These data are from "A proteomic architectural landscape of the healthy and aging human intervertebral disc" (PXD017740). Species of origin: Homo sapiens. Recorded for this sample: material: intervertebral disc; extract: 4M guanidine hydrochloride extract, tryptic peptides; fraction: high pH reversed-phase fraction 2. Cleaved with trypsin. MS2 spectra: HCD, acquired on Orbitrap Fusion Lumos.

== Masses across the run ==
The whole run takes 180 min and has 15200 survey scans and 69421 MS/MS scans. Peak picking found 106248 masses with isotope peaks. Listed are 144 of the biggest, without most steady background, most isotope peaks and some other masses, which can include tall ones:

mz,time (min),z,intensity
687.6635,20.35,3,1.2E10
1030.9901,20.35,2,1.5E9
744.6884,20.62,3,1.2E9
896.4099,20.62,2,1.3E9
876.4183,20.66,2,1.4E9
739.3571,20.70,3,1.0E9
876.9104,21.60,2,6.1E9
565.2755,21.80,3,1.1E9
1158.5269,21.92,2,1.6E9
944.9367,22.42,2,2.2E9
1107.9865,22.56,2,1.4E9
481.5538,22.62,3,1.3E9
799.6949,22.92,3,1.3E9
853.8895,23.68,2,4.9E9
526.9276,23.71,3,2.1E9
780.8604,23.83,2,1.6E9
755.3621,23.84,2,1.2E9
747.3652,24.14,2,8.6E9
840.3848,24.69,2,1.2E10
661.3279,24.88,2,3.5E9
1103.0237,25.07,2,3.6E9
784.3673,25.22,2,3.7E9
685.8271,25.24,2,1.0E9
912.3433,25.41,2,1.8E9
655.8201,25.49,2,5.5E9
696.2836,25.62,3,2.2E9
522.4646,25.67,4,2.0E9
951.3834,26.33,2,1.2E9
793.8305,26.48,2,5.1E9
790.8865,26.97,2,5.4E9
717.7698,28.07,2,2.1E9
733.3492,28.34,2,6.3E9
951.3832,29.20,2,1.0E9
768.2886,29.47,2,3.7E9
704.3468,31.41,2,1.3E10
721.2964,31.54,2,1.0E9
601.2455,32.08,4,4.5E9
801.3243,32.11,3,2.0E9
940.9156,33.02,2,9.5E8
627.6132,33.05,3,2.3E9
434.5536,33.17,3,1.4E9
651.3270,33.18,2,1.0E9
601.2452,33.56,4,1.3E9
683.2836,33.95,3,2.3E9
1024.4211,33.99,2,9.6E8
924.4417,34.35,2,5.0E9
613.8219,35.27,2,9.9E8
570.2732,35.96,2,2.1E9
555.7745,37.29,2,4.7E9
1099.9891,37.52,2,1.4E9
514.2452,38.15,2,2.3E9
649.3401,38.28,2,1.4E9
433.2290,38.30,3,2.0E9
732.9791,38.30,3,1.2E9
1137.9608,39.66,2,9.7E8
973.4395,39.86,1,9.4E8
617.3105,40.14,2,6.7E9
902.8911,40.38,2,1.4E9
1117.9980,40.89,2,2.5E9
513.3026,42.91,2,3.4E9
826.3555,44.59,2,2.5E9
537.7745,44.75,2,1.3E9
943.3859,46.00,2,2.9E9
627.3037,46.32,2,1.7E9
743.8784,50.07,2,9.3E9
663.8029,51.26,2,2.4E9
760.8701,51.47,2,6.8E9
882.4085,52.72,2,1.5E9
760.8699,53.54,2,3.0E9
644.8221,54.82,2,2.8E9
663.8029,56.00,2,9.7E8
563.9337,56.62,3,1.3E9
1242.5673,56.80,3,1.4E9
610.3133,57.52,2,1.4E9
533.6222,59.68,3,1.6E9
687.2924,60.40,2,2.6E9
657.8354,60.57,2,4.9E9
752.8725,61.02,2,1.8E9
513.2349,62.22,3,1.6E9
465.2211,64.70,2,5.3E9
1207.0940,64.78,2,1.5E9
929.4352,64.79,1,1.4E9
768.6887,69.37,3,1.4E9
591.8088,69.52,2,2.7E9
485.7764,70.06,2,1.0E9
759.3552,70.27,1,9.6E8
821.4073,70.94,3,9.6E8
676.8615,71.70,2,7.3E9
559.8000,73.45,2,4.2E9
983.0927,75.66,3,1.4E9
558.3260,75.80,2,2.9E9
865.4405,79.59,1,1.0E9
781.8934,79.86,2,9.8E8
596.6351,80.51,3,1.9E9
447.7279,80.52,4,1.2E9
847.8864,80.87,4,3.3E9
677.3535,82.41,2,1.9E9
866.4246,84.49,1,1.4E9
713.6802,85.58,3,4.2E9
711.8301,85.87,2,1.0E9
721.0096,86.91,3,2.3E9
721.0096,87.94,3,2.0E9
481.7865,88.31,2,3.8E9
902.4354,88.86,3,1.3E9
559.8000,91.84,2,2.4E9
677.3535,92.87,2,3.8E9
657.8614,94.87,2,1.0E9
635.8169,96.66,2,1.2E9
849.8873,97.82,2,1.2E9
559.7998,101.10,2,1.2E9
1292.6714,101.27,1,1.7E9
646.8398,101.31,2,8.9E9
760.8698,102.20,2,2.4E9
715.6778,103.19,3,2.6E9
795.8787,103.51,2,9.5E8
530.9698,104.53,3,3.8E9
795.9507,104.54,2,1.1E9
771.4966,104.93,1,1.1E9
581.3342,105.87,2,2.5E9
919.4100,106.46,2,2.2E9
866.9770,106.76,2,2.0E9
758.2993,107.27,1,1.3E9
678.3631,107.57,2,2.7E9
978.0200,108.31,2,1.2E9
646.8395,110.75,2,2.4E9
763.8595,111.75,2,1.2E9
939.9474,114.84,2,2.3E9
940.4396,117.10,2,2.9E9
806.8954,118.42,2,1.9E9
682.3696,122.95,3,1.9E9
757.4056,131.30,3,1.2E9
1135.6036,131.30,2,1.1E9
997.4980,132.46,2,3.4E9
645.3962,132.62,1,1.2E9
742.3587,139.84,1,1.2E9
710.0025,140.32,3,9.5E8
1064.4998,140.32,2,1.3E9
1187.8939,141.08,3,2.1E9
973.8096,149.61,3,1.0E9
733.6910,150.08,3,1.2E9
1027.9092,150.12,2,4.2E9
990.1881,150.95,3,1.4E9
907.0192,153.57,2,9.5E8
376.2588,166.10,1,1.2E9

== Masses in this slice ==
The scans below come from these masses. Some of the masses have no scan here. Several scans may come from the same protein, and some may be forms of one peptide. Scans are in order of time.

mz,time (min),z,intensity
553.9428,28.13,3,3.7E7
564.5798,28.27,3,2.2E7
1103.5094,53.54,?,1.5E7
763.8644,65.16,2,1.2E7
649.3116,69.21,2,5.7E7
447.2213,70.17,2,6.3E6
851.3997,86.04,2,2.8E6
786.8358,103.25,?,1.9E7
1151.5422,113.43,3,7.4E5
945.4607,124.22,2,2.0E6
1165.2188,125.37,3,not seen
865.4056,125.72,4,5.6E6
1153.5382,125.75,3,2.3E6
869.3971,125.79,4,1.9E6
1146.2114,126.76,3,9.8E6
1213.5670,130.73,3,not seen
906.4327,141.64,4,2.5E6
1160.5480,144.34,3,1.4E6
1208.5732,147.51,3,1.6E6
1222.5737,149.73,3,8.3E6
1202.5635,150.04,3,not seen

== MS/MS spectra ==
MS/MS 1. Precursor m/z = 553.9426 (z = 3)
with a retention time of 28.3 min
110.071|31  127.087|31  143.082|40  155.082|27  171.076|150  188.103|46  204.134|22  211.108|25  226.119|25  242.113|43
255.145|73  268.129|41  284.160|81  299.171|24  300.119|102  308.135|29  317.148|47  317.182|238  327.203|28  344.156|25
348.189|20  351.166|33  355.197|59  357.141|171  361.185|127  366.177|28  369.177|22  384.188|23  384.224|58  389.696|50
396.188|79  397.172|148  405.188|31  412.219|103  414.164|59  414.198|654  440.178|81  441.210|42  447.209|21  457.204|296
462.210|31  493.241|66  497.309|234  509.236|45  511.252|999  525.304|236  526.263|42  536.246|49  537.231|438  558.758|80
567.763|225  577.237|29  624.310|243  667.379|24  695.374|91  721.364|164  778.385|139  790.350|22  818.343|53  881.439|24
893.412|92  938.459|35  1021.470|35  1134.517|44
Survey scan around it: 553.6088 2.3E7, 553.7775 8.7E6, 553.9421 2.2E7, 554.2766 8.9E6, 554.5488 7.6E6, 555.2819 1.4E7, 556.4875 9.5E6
Possible identities: unassigned

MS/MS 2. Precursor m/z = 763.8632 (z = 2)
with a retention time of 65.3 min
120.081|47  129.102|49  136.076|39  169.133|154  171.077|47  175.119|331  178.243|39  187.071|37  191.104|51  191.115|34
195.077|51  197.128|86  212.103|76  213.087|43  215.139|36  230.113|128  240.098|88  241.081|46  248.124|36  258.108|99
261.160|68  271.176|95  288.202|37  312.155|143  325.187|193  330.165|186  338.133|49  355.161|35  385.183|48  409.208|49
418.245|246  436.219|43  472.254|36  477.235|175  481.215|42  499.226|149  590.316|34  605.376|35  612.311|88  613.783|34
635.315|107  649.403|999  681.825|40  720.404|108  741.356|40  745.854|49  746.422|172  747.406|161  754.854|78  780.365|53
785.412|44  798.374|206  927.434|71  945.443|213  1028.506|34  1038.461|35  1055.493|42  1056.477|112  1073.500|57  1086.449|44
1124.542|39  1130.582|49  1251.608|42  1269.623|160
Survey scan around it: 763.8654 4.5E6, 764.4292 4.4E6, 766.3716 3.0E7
Possible identities:
1. QEPVQFGEIGGHTQ (very high, 99%)
Fragment annotation: imm. F (120.08), a2 (230.11), b2-H2O (240.10), b2-NH3 (241.08), y2 (248.12), b2 (258.11), int PVQ (325.19), b3-NH3 (338.13), b3 (355.16), y3 (385.18), b4-H2O (436.22), int PVQF (472.25), y5-H2O (481.22), y5 (499.23), y6 (612.31), y12++ (635.32), b13-H2O++ (681.83), y7 (741.36), precursor-H2O++ (754.85), y8-H2O (780.37), y8 (798.37), y9-H2O (927.43), y9 (945.44), b9 (1028.51), y10-H2O (1055.49), y10-NH3 (1056.48), y10 (1073.50), b11-H2O (1124.54), y12-H2O (1251.61), y12 (1269.62)

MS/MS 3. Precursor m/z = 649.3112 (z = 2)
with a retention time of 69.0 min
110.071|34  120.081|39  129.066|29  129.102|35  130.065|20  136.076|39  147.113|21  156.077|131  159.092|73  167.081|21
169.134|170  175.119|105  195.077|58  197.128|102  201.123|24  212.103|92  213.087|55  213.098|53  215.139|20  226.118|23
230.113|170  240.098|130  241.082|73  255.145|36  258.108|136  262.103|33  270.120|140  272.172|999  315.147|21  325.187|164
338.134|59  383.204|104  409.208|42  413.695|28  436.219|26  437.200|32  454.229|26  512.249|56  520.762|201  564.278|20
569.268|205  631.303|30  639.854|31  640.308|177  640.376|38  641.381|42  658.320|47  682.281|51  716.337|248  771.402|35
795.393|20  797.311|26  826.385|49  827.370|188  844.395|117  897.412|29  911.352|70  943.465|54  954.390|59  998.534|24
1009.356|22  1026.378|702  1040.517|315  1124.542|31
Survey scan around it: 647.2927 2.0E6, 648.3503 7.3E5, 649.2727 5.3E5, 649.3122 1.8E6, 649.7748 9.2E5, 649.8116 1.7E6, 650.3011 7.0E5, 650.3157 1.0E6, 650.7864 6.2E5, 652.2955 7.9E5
Against scan 2, this peptide measures about 229.10 Da lighter. Shared peaks include that scan's b2. Shifted by that mass: scan 2's y3 to 156.08 (y1 here), y5 to 270.12 (y3 here), y6 to 383.20 (y4 here), y7 to 512.25 (y5 here), y8 to 569.27 (y6 here).
Possible identities:
1. QEPVQFGEIGGH (very high, 99%)
Fragment annotation: imm. H (110.07), imm. F (120.08), y1 (156.08), int PV-CO (169.13), int PV (197.13), y2 (213.10), a2 (230.11), b2-H2O (240.10), b2-NH3 (241.08), b2 (258.11), y3 (270.12), int PVQ (325.19), b3-NH3 (338.13), y4 (383.20), y8-H2O++ (413.70), b4-H2O (436.22), b4-NH3 (437.20), b4 (454.23), y5 (512.25), y10++ (520.76), b5-H2O (564.28), y6 (569.27), precursor-H2O++ (640.31), int PVQFGE (658.32), y7 (716.34), y8-H2O (826.39), y8-NH3 (827.37), y8 (844.40), b8-H2O (897.41), y9 (943.47), y10 (1040.52), b11-H2O (1124.54)

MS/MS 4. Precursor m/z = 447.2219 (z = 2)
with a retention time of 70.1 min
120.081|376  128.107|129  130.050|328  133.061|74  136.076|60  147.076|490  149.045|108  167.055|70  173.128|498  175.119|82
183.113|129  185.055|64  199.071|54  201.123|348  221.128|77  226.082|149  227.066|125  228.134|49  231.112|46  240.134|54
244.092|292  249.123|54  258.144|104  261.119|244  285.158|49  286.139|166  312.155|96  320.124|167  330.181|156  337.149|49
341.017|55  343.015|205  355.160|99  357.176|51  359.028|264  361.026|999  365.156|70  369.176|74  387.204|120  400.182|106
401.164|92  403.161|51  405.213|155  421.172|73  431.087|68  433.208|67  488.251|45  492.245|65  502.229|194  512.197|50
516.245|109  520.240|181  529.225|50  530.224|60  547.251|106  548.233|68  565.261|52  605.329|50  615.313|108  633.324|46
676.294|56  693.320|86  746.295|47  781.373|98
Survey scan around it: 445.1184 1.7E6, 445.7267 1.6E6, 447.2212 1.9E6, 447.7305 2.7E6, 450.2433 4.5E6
Possible identities:
1. KEFDINQ (very high, 98%)
Fragment annotation: imm. F (120.08), y1-NH3 (130.05), y1 (147.08), b2-H2O (240.13), y2-NH3 (244.09), b2 (258.14), y2 (261.12), y3-NH3 (357.18), b3-H2O (387.20), b3 (405.21), a4 (492.25), b4-H2O (502.23), b4 (520.24), a5 (605.33), b5-H2O (615.31), b5 (633.32)

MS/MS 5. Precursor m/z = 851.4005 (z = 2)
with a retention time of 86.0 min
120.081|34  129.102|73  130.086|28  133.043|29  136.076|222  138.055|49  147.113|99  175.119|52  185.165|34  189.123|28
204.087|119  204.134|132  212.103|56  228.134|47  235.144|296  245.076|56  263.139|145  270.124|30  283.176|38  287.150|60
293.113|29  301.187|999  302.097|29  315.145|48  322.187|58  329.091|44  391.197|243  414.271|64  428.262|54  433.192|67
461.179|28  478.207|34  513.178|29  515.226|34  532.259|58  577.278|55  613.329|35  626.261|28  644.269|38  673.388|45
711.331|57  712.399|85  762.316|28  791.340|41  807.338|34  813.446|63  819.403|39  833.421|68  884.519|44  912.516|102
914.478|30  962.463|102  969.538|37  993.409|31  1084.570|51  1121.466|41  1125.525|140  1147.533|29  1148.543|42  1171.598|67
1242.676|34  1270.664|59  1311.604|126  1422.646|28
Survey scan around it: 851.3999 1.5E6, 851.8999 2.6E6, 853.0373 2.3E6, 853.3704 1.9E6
Possible identities:
1. YVQWYEC(+57.02)GTTIPGK (very high, 99%)
Fragment annotation: y1-H2O (129.10), y1-NH3 (130.09), imm. C(cam) (133.04), imm. Y (136.08), y1 (147.11), y2 (204.13), int VQ (228.13), a2 (235.14), b2 (263.14), y3-H2O (283.18), int QW-CO (287.15), int YE (293.11), y3 (301.19), int QW (315.15), b3 (391.20), y4 (414.27), int QWY (478.21), b4 (577.28), y7 (673.39), y12-H2O++ (711.33), y8 (833.42), y9 (962.46), y10 (1125.53), y11 (1311.60), y12-NH3 (1422.65)

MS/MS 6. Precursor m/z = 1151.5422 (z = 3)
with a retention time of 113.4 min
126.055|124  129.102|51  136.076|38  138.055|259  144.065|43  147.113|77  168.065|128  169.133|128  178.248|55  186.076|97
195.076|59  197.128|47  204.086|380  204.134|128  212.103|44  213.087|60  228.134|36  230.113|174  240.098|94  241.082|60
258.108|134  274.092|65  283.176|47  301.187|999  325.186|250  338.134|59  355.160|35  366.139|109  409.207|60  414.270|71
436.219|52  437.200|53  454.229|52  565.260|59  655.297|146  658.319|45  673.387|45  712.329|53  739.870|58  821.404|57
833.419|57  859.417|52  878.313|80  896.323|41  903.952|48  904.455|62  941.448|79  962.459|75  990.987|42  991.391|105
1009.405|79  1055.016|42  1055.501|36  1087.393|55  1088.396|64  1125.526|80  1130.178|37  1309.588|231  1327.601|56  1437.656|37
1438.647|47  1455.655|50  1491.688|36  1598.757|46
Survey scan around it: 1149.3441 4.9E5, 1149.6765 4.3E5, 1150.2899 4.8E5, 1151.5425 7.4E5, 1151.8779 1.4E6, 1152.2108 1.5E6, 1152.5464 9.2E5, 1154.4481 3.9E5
Possible identities:
1. QEPVQFGEIGGHTQINYVQW(+15.99)YEC(+57.02)GTTIPGK (low, 40%)
Fragment annotation: y1-H2O (129.10), imm. Y (136.08), y1 (147.11), int PV-CO (169.13), int PV (197.13), y2 (204.13), int VQ (228.13), a2 (230.11), b2-H2O (240.10), b2-NH3 (241.08), b2 (258.11), y3-H2O (283.18), y3 (301.19), int PVQ (325.19), b3-NH3 (338.13), b3 (355.16), y4 (414.27), b4-H2O (436.22), b4-NH3 (437.20), b4 (454.23), b5-NH3 (565.26), y11-H2O++ (655.30), int PVQFGE (658.32), y7 (673.39), b6-NH3 (712.33), y8 (833.42), b16-H2O++ (859.42), b17-NH3++ (941.45), y9 (962.46), y10 (1125.53), y11-H2O (1309.59), y11 (1327.60), y12-H2O (1437.66), y12-H2O M+1 (1438.65), y12 (1455.66), b14-NH3 (1491.69)

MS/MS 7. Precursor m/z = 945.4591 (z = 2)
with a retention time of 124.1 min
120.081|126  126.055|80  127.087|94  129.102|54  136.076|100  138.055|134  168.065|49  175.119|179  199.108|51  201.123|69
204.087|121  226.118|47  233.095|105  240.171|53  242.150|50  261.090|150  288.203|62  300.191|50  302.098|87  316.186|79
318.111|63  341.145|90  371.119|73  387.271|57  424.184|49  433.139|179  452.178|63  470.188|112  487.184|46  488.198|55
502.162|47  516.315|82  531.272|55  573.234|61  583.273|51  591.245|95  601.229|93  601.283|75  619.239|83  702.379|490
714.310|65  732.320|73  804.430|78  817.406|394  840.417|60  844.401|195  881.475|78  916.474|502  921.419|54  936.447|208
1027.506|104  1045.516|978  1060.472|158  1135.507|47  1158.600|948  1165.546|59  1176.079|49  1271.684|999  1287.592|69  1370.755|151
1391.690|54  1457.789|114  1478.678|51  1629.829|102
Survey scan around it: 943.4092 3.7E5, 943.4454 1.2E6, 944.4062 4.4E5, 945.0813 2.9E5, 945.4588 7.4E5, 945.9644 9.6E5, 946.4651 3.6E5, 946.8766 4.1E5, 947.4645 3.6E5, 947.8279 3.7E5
Possible identities:
1. MEGDSVLLEVDGEEVLR (very high, 99%)
Fragment annotation: y1 (175.12), a2 (233.10), b2 (261.09), y2 (288.20), int SVL (300.19), int EGD (302.10), b3 (318.11), y3 (387.27), b4 (433.14), b5-H2O (502.16), y4 (516.32), a6 (591.25), b6-H2O (601.23), b6 (619.24), y6 (702.38), b7-H2O (714.31), b7 (732.32), y7 (817.41), y8 (916.47), y9-H2O (1027.51), y9 (1045.52), y10 (1158.60), y11 (1271.68), y12 (1370.76), y13 (1457.79), y15 (1629.83)

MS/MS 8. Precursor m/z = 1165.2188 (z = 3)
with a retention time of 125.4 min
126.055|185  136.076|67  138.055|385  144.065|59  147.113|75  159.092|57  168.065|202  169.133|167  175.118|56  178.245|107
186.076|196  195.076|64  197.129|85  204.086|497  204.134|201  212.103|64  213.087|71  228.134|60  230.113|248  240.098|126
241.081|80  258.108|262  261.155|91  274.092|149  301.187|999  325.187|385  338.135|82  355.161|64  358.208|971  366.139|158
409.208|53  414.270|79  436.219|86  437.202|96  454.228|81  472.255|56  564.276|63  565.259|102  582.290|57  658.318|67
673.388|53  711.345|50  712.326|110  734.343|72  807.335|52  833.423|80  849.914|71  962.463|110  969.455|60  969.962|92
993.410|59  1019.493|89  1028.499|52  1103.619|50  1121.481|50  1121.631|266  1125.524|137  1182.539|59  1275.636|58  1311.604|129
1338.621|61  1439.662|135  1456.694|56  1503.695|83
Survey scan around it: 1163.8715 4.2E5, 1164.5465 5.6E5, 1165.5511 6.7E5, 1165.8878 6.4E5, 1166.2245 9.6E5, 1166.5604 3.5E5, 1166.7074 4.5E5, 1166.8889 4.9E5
Against scan 5, this peptide measures about 1791.85 Da heavier. Recurring here: scan 5's y2, y3, y4, y7, y8, y9, y10 and y11.
Possible identities:
1. QEPVQFGEIGGH(+57.02)TQINYVQWYEC(+57.02)GTTIPGK (low, 55%)
2. QEPVQFGE(+57.02)IGGHTQINYVQWYEC(+57.02)GTTIPGK (very low, 5%)
Same sequence; the site is what is uncertain.
Fragment annotation for the first candidate: imm. Y (136.08), y1 (147.11), imm. W (159.09), int PV-CO (169.13), int PV (197.13), y2 (204.13), int VQ (228.13), a2 (230.11), b2-H2O (240.10), b2-NH3 (241.08), b2 (258.11), y3 (301.19), int PVQ (325.19), b3-NH3 (338.14), b3 (355.16), y4 (414.27), b4-H2O (436.22), b4-NH3 (437.20), b4 (454.23), int PVQF (472.26), b5-H2O (564.28), b5-NH3 (565.26), b5 (582.29), int PVQFGE (658.32), y7 (673.39), b6-H2O (711.35), b6-NH3 (712.33), y8 (833.42), y9 (962.46), b17-H2O++ (969.46), b17-H2O++ M+1 (969.96), b18-NH3++ (1019.49), b9 (1028.50), y10 (1125.52), y11 (1311.60), y12 (1439.66), y25++ (1456.69)

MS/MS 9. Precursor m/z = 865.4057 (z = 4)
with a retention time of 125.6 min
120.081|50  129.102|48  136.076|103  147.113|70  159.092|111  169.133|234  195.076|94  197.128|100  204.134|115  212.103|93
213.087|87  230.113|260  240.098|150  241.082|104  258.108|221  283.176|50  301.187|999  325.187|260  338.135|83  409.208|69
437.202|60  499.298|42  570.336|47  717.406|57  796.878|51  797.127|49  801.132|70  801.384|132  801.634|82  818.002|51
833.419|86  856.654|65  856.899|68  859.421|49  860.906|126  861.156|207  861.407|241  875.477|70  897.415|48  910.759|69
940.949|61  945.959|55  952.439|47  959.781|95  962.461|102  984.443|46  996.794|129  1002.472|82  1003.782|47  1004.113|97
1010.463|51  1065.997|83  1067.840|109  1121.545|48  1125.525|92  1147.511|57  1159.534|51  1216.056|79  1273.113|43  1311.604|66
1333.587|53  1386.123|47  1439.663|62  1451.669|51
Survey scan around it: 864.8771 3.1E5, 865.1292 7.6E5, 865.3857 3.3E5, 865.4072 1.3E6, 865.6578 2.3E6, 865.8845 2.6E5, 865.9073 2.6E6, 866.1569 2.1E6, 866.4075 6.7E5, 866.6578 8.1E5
Possible identities: none found

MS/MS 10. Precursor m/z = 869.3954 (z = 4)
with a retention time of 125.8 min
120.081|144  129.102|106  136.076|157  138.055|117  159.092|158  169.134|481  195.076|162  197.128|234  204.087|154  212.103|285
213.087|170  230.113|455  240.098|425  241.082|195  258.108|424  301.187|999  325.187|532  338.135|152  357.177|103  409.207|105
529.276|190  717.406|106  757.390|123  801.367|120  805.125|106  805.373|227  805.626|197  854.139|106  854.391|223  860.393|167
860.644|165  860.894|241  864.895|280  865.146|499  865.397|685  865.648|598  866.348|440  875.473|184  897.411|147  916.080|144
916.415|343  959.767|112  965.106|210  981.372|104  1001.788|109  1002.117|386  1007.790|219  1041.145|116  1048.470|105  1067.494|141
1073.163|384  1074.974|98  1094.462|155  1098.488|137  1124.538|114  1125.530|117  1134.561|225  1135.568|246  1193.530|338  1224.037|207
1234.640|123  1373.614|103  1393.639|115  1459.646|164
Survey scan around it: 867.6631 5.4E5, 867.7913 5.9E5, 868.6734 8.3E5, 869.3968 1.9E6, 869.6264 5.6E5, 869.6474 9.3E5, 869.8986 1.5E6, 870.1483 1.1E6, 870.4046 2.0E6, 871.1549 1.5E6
Possible identities:
1. QEPVQFGEIGGHTQINYVQWYEC(+57.02)GTTIPGK and a calcium ion in place of two protons (+37.947 Da), position not fixed by the fragments (low, 40%)
Fragment annotation: imm. F (120.08), y1-H2O (129.10), imm. Y (136.08), imm. W (159.09), a2 (230.11), b2-H2O (240.10), b2-NH3 (241.08), b2 (258.11), y3 (301.19), int PVQ (325.19), b3-NH3 (338.14), int GEIG (357.18), int PVQFG (529.28), y28++++ (805.13), y28++++ M+1 (805.37), y28++++ M+2 (805.63), precursor-H2O++++ (864.90), precursor-NH3++++ (865.15), precursor-NH3++++ M+1 (865.40), precursor-NH3++++ M+2 (865.65), b8-H2O (897.41), y24+++ (916.08), y24+++ M+1 (916.42), y25+++ (965.11), y26+++ (1007.79), y28+++ (1073.16), y18++ (1098.49), b11-H2O (1124.54), b11-NH3 (1125.53), y21++ (1224.04), y24++ (1373.61)

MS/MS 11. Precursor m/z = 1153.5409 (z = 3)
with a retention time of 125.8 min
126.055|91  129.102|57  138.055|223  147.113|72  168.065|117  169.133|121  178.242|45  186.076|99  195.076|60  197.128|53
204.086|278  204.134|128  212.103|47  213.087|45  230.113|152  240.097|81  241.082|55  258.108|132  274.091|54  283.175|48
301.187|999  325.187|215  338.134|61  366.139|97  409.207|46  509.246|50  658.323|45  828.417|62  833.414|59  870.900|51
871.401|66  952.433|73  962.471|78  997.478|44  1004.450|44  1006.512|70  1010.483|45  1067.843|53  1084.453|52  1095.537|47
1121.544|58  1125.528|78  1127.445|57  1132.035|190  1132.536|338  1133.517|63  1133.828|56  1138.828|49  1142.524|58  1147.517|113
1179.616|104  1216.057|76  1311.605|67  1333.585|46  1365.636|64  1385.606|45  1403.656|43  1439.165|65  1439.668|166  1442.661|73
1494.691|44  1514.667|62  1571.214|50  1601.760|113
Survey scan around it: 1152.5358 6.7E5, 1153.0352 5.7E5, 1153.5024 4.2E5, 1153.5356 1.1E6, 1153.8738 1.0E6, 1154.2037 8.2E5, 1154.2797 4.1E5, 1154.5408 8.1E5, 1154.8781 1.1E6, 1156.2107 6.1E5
Possible identities:
1. QEPVQFGEIGGHTQINYVQWYEC(+57.02)GTTIPGK with a sodium ion in place of a proton (+21.982 Da) (unlocalised) (low, 40%)
Fragment annotation: y1-H2O (129.10), y1 (147.11), int PV-CO (169.13), int PV (197.13), y2 (204.13), a2 (230.11), b2-H2O (240.10), b2-NH3 (241.08), b2 (258.11), y3-H2O (283.18), y3 (301.19), int PVQ (325.19), b3-NH3 (338.13), y8 (833.41), b16-NH3++ (870.90), b16-NH3++ M+1 (871.40), b17-NH3++ (952.43), y9 (962.47), b18++ (1010.48), y28+++ (1067.84), y10 (1125.53), y11 (1311.61), y24++ (1365.64), b13-NH3 (1385.61), y25++ (1439.17), y12 (1439.67), y26-NH3++ (1494.69), b26-NH3++ (1514.67), b27-NH3++ (1571.21)

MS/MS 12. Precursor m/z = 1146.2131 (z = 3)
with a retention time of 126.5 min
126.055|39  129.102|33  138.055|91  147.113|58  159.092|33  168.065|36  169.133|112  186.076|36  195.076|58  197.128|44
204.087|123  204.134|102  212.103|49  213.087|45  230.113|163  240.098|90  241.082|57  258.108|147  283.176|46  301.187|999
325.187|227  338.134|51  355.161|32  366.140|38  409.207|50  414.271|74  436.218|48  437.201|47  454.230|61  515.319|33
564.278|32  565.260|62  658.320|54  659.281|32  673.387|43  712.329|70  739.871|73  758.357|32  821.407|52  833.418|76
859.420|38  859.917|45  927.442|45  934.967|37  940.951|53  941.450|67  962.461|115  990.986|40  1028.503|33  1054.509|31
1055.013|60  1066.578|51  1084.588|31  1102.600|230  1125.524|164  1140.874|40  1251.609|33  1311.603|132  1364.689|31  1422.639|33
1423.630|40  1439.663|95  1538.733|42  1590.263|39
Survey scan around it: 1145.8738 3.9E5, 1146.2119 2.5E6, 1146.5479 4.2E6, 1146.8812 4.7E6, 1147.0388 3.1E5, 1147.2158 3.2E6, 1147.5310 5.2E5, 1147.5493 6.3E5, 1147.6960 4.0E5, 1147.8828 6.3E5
Compared with scan 5, this peptide measures about 1734.83 Da heavier. The peaks in common include scan 5's y2, y3, y4, y7, y8, y9, y10 and y11.
Possible identities:
1. QEPVQFGEIGGHTQINYVQWYEC(+57.02)GTTIPGK (very high, 99%)
Fragment annotation: y1-H2O (129.10), y1 (147.11), imm. W (159.09), int PV-CO (169.13), int PV (197.13), y2 (204.13), a2 (230.11), b2-H2O (240.10), b2-NH3 (241.08), b2 (258.11), y3-H2O (283.18), y3 (301.19), int PVQ (325.19), b3-NH3 (338.13), b3 (355.16), y4 (414.27), b4-H2O (436.22), b4-NH3 (437.20), b4 (454.23), y5 (515.32), b5-H2O (564.28), b5-NH3 (565.26), int PVQFGE (658.32), y7 (673.39), b6-NH3 (712.33), y8 (833.42), b16-H2O++ (859.42), b16-NH3++ (859.92), b17-H2O++ (940.95), b17-H2O++ M+1 (941.45), y9 (962.46), b9 (1028.50), b19-H2O++ (1054.51), b19-NH3++ (1055.01), y10 (1125.52), y11 (1311.60), y12-NH3 (1422.64), y12-NH3 M+1 (1423.63), y12 (1439.66), y13 (1538.73), y28++ (1590.26)

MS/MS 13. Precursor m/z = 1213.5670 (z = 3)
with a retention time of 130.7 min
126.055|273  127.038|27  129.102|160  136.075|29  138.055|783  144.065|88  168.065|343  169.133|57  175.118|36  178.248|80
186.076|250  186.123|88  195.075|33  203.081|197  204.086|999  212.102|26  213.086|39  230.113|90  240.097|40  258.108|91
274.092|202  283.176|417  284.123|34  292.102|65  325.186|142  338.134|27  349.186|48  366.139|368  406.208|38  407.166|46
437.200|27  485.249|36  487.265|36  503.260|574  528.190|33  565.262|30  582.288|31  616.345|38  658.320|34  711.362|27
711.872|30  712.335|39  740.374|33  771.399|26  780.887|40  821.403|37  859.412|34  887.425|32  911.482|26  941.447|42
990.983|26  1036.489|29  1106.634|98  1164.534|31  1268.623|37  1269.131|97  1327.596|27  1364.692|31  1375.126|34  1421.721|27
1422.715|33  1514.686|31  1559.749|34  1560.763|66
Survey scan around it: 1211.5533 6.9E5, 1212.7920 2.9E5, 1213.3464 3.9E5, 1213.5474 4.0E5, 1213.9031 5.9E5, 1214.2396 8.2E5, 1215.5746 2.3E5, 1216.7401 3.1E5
Possible identities:
1. QEPVQFGEIGGHTQINYVQWYEC(+57.02)GTTIPGKW(+15.99) (very low, 30%)
Fragment annotation: imm. Y (136.08), y1-H2O (203.08), a2 (230.11), b2-H2O (240.10), b2 (258.11), b3-NH3 (338.13), y2 (349.19), y3 (406.21), b4-NH3 (437.20), y4-H2O (485.25), y4 (503.26), b5-NH3 (565.26), b5 (582.29), y5 (616.35), b6-NH3 (712.34), b16-H2O++ (859.41), b17-NH3++ (941.45), b18-NH3++ (990.98), y10 (1164.53), y11 (1327.60)

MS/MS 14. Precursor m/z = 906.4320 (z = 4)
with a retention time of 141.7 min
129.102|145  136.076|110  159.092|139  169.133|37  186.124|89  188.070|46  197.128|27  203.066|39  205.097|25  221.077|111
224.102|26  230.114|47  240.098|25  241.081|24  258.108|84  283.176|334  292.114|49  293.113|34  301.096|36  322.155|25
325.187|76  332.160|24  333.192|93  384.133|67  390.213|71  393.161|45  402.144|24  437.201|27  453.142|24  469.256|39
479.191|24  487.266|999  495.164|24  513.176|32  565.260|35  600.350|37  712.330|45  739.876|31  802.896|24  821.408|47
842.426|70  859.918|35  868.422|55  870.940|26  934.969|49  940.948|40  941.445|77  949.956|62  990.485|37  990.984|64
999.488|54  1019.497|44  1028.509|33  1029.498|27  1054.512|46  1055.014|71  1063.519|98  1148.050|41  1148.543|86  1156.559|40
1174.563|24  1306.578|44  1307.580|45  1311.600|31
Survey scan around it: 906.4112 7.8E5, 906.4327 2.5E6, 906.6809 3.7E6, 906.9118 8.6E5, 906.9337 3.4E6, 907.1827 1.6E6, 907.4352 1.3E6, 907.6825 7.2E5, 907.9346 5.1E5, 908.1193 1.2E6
Compared with scan 12, this peptide measures about 186.08 Da heavier. The peaks in common include scan 12's b2 and b9. Shifted by that mass: scan 12's y1 to 333.19 (y2 here), y2 to 390.21 (y3 here), y3 to 487.27 (y4 here), y4 to 600.35 (y5 here), y8 to 1019.50 (y9 here).
Possible identities:
1. QEPVQFGEIGGHTQINYVQWYEC(+57.02)GTTIPGKW (high, 90%)
Fragment annotation: imm. Y (136.08), imm. W (159.09), int PV-CO (169.13), int GK (186.12), int PV (197.13), y1 (205.10), a2 (230.11), b2-H2O (240.10), b2-NH3 (241.08), b2 (258.11), int PGK (283.18), int YE (293.11), int PVQ (325.19), y2 (333.19), y3 (390.21), b4-NH3 (437.20), int YEC(+57.02) (453.14), y4-H2O (469.26), int WYE (479.19), y4 (487.27), b5-NH3 (565.26), y5 (600.35), b6-NH3 (712.33), b16++ (868.42), b17-H2O++ (940.95), b17-NH3++ (941.45), b17++ (949.96), b18-H2O++ (990.49), b18-NH3++ (990.98), b18++ (999.49), y9 (1019.50), b9 (1028.51), b19-H2O++ (1054.51), b19-NH3++ (1055.01), b19++ (1063.52), b20-NH3++ (1148.05), y10 (1148.54), b20++ (1156.56), y11 (1311.60)

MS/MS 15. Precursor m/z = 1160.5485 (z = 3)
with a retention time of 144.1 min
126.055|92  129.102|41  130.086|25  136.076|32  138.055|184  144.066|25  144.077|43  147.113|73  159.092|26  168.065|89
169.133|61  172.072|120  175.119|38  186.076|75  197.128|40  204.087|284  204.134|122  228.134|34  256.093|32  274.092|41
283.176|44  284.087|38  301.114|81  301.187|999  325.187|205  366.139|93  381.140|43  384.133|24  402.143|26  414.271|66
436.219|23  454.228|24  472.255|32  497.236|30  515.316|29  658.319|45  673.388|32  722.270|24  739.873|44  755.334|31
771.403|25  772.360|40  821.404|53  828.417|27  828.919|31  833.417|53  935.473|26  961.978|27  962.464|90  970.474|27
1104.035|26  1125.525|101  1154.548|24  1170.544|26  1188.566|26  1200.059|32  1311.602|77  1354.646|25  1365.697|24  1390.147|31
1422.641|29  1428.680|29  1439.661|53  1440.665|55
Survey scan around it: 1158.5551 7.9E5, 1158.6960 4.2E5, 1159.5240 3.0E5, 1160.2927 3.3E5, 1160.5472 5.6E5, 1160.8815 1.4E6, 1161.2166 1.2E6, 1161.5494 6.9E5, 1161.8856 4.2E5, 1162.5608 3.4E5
Relative to scan 12, the neutral mass is about 43.01 Da heavier. Shared peaks include that scan's y4, y5, y7, y8, y9, y10, y11 and y12. Shifted by that mass: scan 12's b2 to 301.11, b4 to 497.24.
Possible identities:
1. (+43.01)-QEPVQFGEIGGHTQINYVQWYEC(+57.02)GTTIPGK (high, 85%)
Fragment annotation: y1-H2O (129.10), y1-NH3 (130.09), imm. Y (136.08), a1 (144.08), y1 (147.11), imm. W (159.09), int PV-CO (169.13), b1 (172.07), int PV (197.13), y2 (204.13), int VQ (228.13), y3-H2O (283.18), b2-NH3 (284.09), b2 (301.11), y3 (301.19), int PVQ (325.19), b3-NH3 (381.14), y4 (414.27), int EPVQ (454.23), int PVQF (472.26), b4 (497.24), y5 (515.32), int PVQFGE (658.32), y7 (673.39), b6-NH3 (755.33), b6 (772.36), y8 (833.42), y9 (962.46), y10 (1125.53), precursor-H2O+++ (1154.55), y11 (1311.60), y24++ (1354.65), y12-NH3 (1422.64), y12 (1439.66), y12 M+1 (1440.67)

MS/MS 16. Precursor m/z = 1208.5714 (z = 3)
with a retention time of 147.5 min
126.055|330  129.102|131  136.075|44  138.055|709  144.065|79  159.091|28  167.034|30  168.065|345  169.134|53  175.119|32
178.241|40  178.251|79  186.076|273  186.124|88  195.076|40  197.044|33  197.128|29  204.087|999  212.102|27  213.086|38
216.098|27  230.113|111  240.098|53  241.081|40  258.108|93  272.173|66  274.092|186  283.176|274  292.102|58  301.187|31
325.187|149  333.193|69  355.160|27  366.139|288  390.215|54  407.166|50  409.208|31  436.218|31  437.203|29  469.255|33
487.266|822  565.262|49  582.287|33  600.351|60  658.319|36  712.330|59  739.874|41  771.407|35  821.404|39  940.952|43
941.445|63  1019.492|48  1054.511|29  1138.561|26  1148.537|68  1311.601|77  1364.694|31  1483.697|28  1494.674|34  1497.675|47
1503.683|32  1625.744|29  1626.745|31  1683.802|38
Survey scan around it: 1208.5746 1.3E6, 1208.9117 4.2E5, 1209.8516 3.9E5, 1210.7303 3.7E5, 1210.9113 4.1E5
Possible identities:
1. QEPVQFGEIGGHTQINYVQWYEC(+57.02)GTTIPGKW picked at isotope +1 (high, 85%)
Fragment annotation: imm. Y (136.08), imm. W (159.09), a2 (230.11), b2-H2O (240.10), b2-NH3 (241.08), b2 (258.11), int PGK (283.18), int PVQ (325.19), y2 (333.19), b3 (355.16), y3 (390.22), b4-H2O (436.22), b4-NH3 (437.20), y4-H2O (469.26), y4 (487.27), b5-NH3 (565.26), b5 (582.29), y5 (600.35), int PVQFGE (658.32), b6-NH3 (712.33), b17-H2O++ (940.95), b17-NH3++ (941.45), y9 (1019.49), b19-H2O++ (1054.51), y10 (1148.54), y11 (1311.60), y12 (1497.68), b26-NH3++ (1503.68), y13 (1625.74), y13 M+1 (1626.75)

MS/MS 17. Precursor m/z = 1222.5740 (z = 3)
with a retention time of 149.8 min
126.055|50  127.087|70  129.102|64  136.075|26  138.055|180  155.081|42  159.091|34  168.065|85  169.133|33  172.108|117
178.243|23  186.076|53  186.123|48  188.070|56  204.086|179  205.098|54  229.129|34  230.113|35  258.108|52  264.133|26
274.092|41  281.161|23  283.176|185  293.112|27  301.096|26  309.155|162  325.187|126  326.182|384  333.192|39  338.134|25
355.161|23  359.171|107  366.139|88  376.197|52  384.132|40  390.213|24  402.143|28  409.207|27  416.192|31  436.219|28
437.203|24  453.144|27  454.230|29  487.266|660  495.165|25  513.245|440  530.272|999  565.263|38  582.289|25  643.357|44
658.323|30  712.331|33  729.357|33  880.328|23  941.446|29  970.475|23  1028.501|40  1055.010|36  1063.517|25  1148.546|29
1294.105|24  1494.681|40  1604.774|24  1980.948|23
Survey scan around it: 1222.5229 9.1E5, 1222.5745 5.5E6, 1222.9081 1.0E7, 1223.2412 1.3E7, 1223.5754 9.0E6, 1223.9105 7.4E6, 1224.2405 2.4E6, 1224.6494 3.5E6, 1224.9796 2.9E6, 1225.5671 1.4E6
Possible identities:
1. QEPVQFGEIGGHTQINYVQWYEC(+57.02)GTTIPGK(+43.01)W (low, 40%)
Fragment annotation: int PG-CO (127.09), imm. Y (136.08), int PG (155.08), imm. W (159.09), y1 (205.10), int GK(+43.01) (229.13), a2 (230.11), b2 (258.11), int YE (293.11), int PVQ (325.19), int PGK(+43.01) (326.18), b3-NH3 (338.13), b3 (355.16), y2-NH3 (359.17), y2 (376.20), y3-NH3 (416.19), b4-H2O (436.22), b4-NH3 (437.20), int YEC(+57.02) (453.14), b4 (454.23), y4-NH3 (513.25), y4 (530.27), b5-NH3 (565.26), b5 (582.29), y5 (643.36), int PVQFGE (658.32), b6-NH3 (712.33), b6 (729.36), b17-NH3++ (941.45), b9 (1028.50), b19-NH3++ (1055.01), b19++ (1063.52), b22-NH3++ (1294.11), b15-NH3 (1604.77), b18-NH3 (1980.95)

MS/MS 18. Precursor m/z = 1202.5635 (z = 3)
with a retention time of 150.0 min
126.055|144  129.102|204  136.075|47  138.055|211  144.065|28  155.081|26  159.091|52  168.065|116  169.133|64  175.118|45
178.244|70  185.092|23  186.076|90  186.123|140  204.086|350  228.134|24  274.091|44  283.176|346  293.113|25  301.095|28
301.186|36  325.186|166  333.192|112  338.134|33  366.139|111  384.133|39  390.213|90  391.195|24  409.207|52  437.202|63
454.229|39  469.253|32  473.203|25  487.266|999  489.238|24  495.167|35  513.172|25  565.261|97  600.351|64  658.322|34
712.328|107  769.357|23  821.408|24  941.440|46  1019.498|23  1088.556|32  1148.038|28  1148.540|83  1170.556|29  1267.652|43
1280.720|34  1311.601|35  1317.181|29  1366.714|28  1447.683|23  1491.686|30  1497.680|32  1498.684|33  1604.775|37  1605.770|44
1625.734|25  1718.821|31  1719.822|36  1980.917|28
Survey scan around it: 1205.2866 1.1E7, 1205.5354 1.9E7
Relative to scan 14, the neutral mass is about 17.03 Da lighter. Shared peaks include scan 14's y2, y3, y4, y5, y9, y10 and y11. Moved by the same mass, divided by the ion's charge: scan 14's b17++ to 941.44, b20++ to 1148.04.
Possible identities:
1. (-17.03)-QEPVQFGEIGGHTQINYVQWYEC(+57.02)GTTIPGKW (very high, 99%)
Fragment annotation: imm. Y (136.08), int PG (155.08), imm. W (159.09), int GK (186.12), int VQ (228.13), int PGK (283.18), int YE (293.11), int PVQ (325.19), y2 (333.19), b3 (338.13), y3 (390.21), int INY (391.20), a4 (409.21), b4 (437.20), int EPVQ (454.23), y4-H2O (469.25), y4 (487.27), b5 (565.26), y5 (600.35), int PVQFGE (658.32), b6 (712.33), b7 (769.36), b17++ (941.44), y9 (1019.50), b20++ (1148.04), y10 (1148.54), y11 (1311.60), y25++ (1447.68), b14 (1491.69), y12 (1497.68), y12 M+1 (1498.68), b15 (1604.78), b15 M+1 (1605.77), y13 (1625.73), b16 (1718.82), b16 M+1 (1719.82)

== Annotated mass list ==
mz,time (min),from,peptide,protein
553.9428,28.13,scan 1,not assigned,-
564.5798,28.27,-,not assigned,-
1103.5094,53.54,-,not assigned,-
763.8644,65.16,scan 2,QEPVQFGEIGGHTQ,ABI3BP
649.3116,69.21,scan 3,QEPVQFGEIGGH,ABI3BP
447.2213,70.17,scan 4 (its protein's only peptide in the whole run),KEFDINQ,MYH6 (rests on one peptide)
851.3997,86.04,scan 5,YVQWYEC(+57.02)GTTIPGK,ABI3BP
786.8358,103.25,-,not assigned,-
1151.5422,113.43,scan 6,QEPVQFGEIGGHTQINYVQW(+15.99)YEC(+57.02)GTTIPGK (only a guess),"ABI3BP, if the peptide is right"
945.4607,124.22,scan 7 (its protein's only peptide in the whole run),MEGDSVLLEVDGEEVLR,SHBG (rests on one peptide)
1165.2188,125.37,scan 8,QEPVQFGEIGGH(+57.02)TQINYVQWYEC(+57.02)GTTIPGK (uncertain),"ABI3BP, if the peptide is right"
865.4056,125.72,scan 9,not assigned,-
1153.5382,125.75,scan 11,QEPVQFGEIGGHTQINYVQWYEC(+57.02)GTTIPGK with a sodium ion in place of a proton (+21.982 Da) (unlocalised) (only a guess),"ABI3BP, if the peptide is right"
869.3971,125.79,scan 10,QEPVQFGEIGGHTQINYVQWYEC(+57.02)GTTIPGK with a calcium ion in place of two protons (+37.947 Da) (unlocalised) (only a guess),"ABI3BP, if the peptide is right"
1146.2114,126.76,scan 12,QEPVQFGEIGGHTQINYVQWYEC(+57.02)GTTIPGK,ABI3BP
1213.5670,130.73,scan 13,QEPVQFGEIGGHTQINYVQWYEC(+57.02)GTTIPGKW(+15.99) (only a guess),"ABI3BP, if the peptide is right"
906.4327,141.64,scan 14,QEPVQFGEIGGHTQINYVQWYEC(+57.02)GTTIPGKW,ABI3BP
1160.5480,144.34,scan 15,(+43.01)-QEPVQFGEIGGHTQINYVQWYEC(+57.02)GTTIPGK,ABI3BP
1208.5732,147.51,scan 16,QEPVQFGEIGGHTQINYVQWYEC(+57.02)GTTIPGKW picked at isotope +1,ABI3BP
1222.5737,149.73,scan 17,QEPVQFGEIGGHTQINYVQWYEC(+57.02)GTTIPGK(+43.01)W (only a guess),"ABI3BP, if the peptide is right"
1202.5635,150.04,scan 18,(-17.03)-QEPVQFGEIGGHTQINYVQWYEC(+57.02)GTTIPGKW,ABI3BP

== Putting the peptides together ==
- Scans 2, 3, 5, 12, 14, 15, 16 and 18: 5 peptides of Target of Nesh-SH3 (ABI3BP, Q7Z7G0). These scans cover residues 1038-1068 of its 1068 residues. Scans 6, 8, 10, 11, 13 and 17 may belong here too.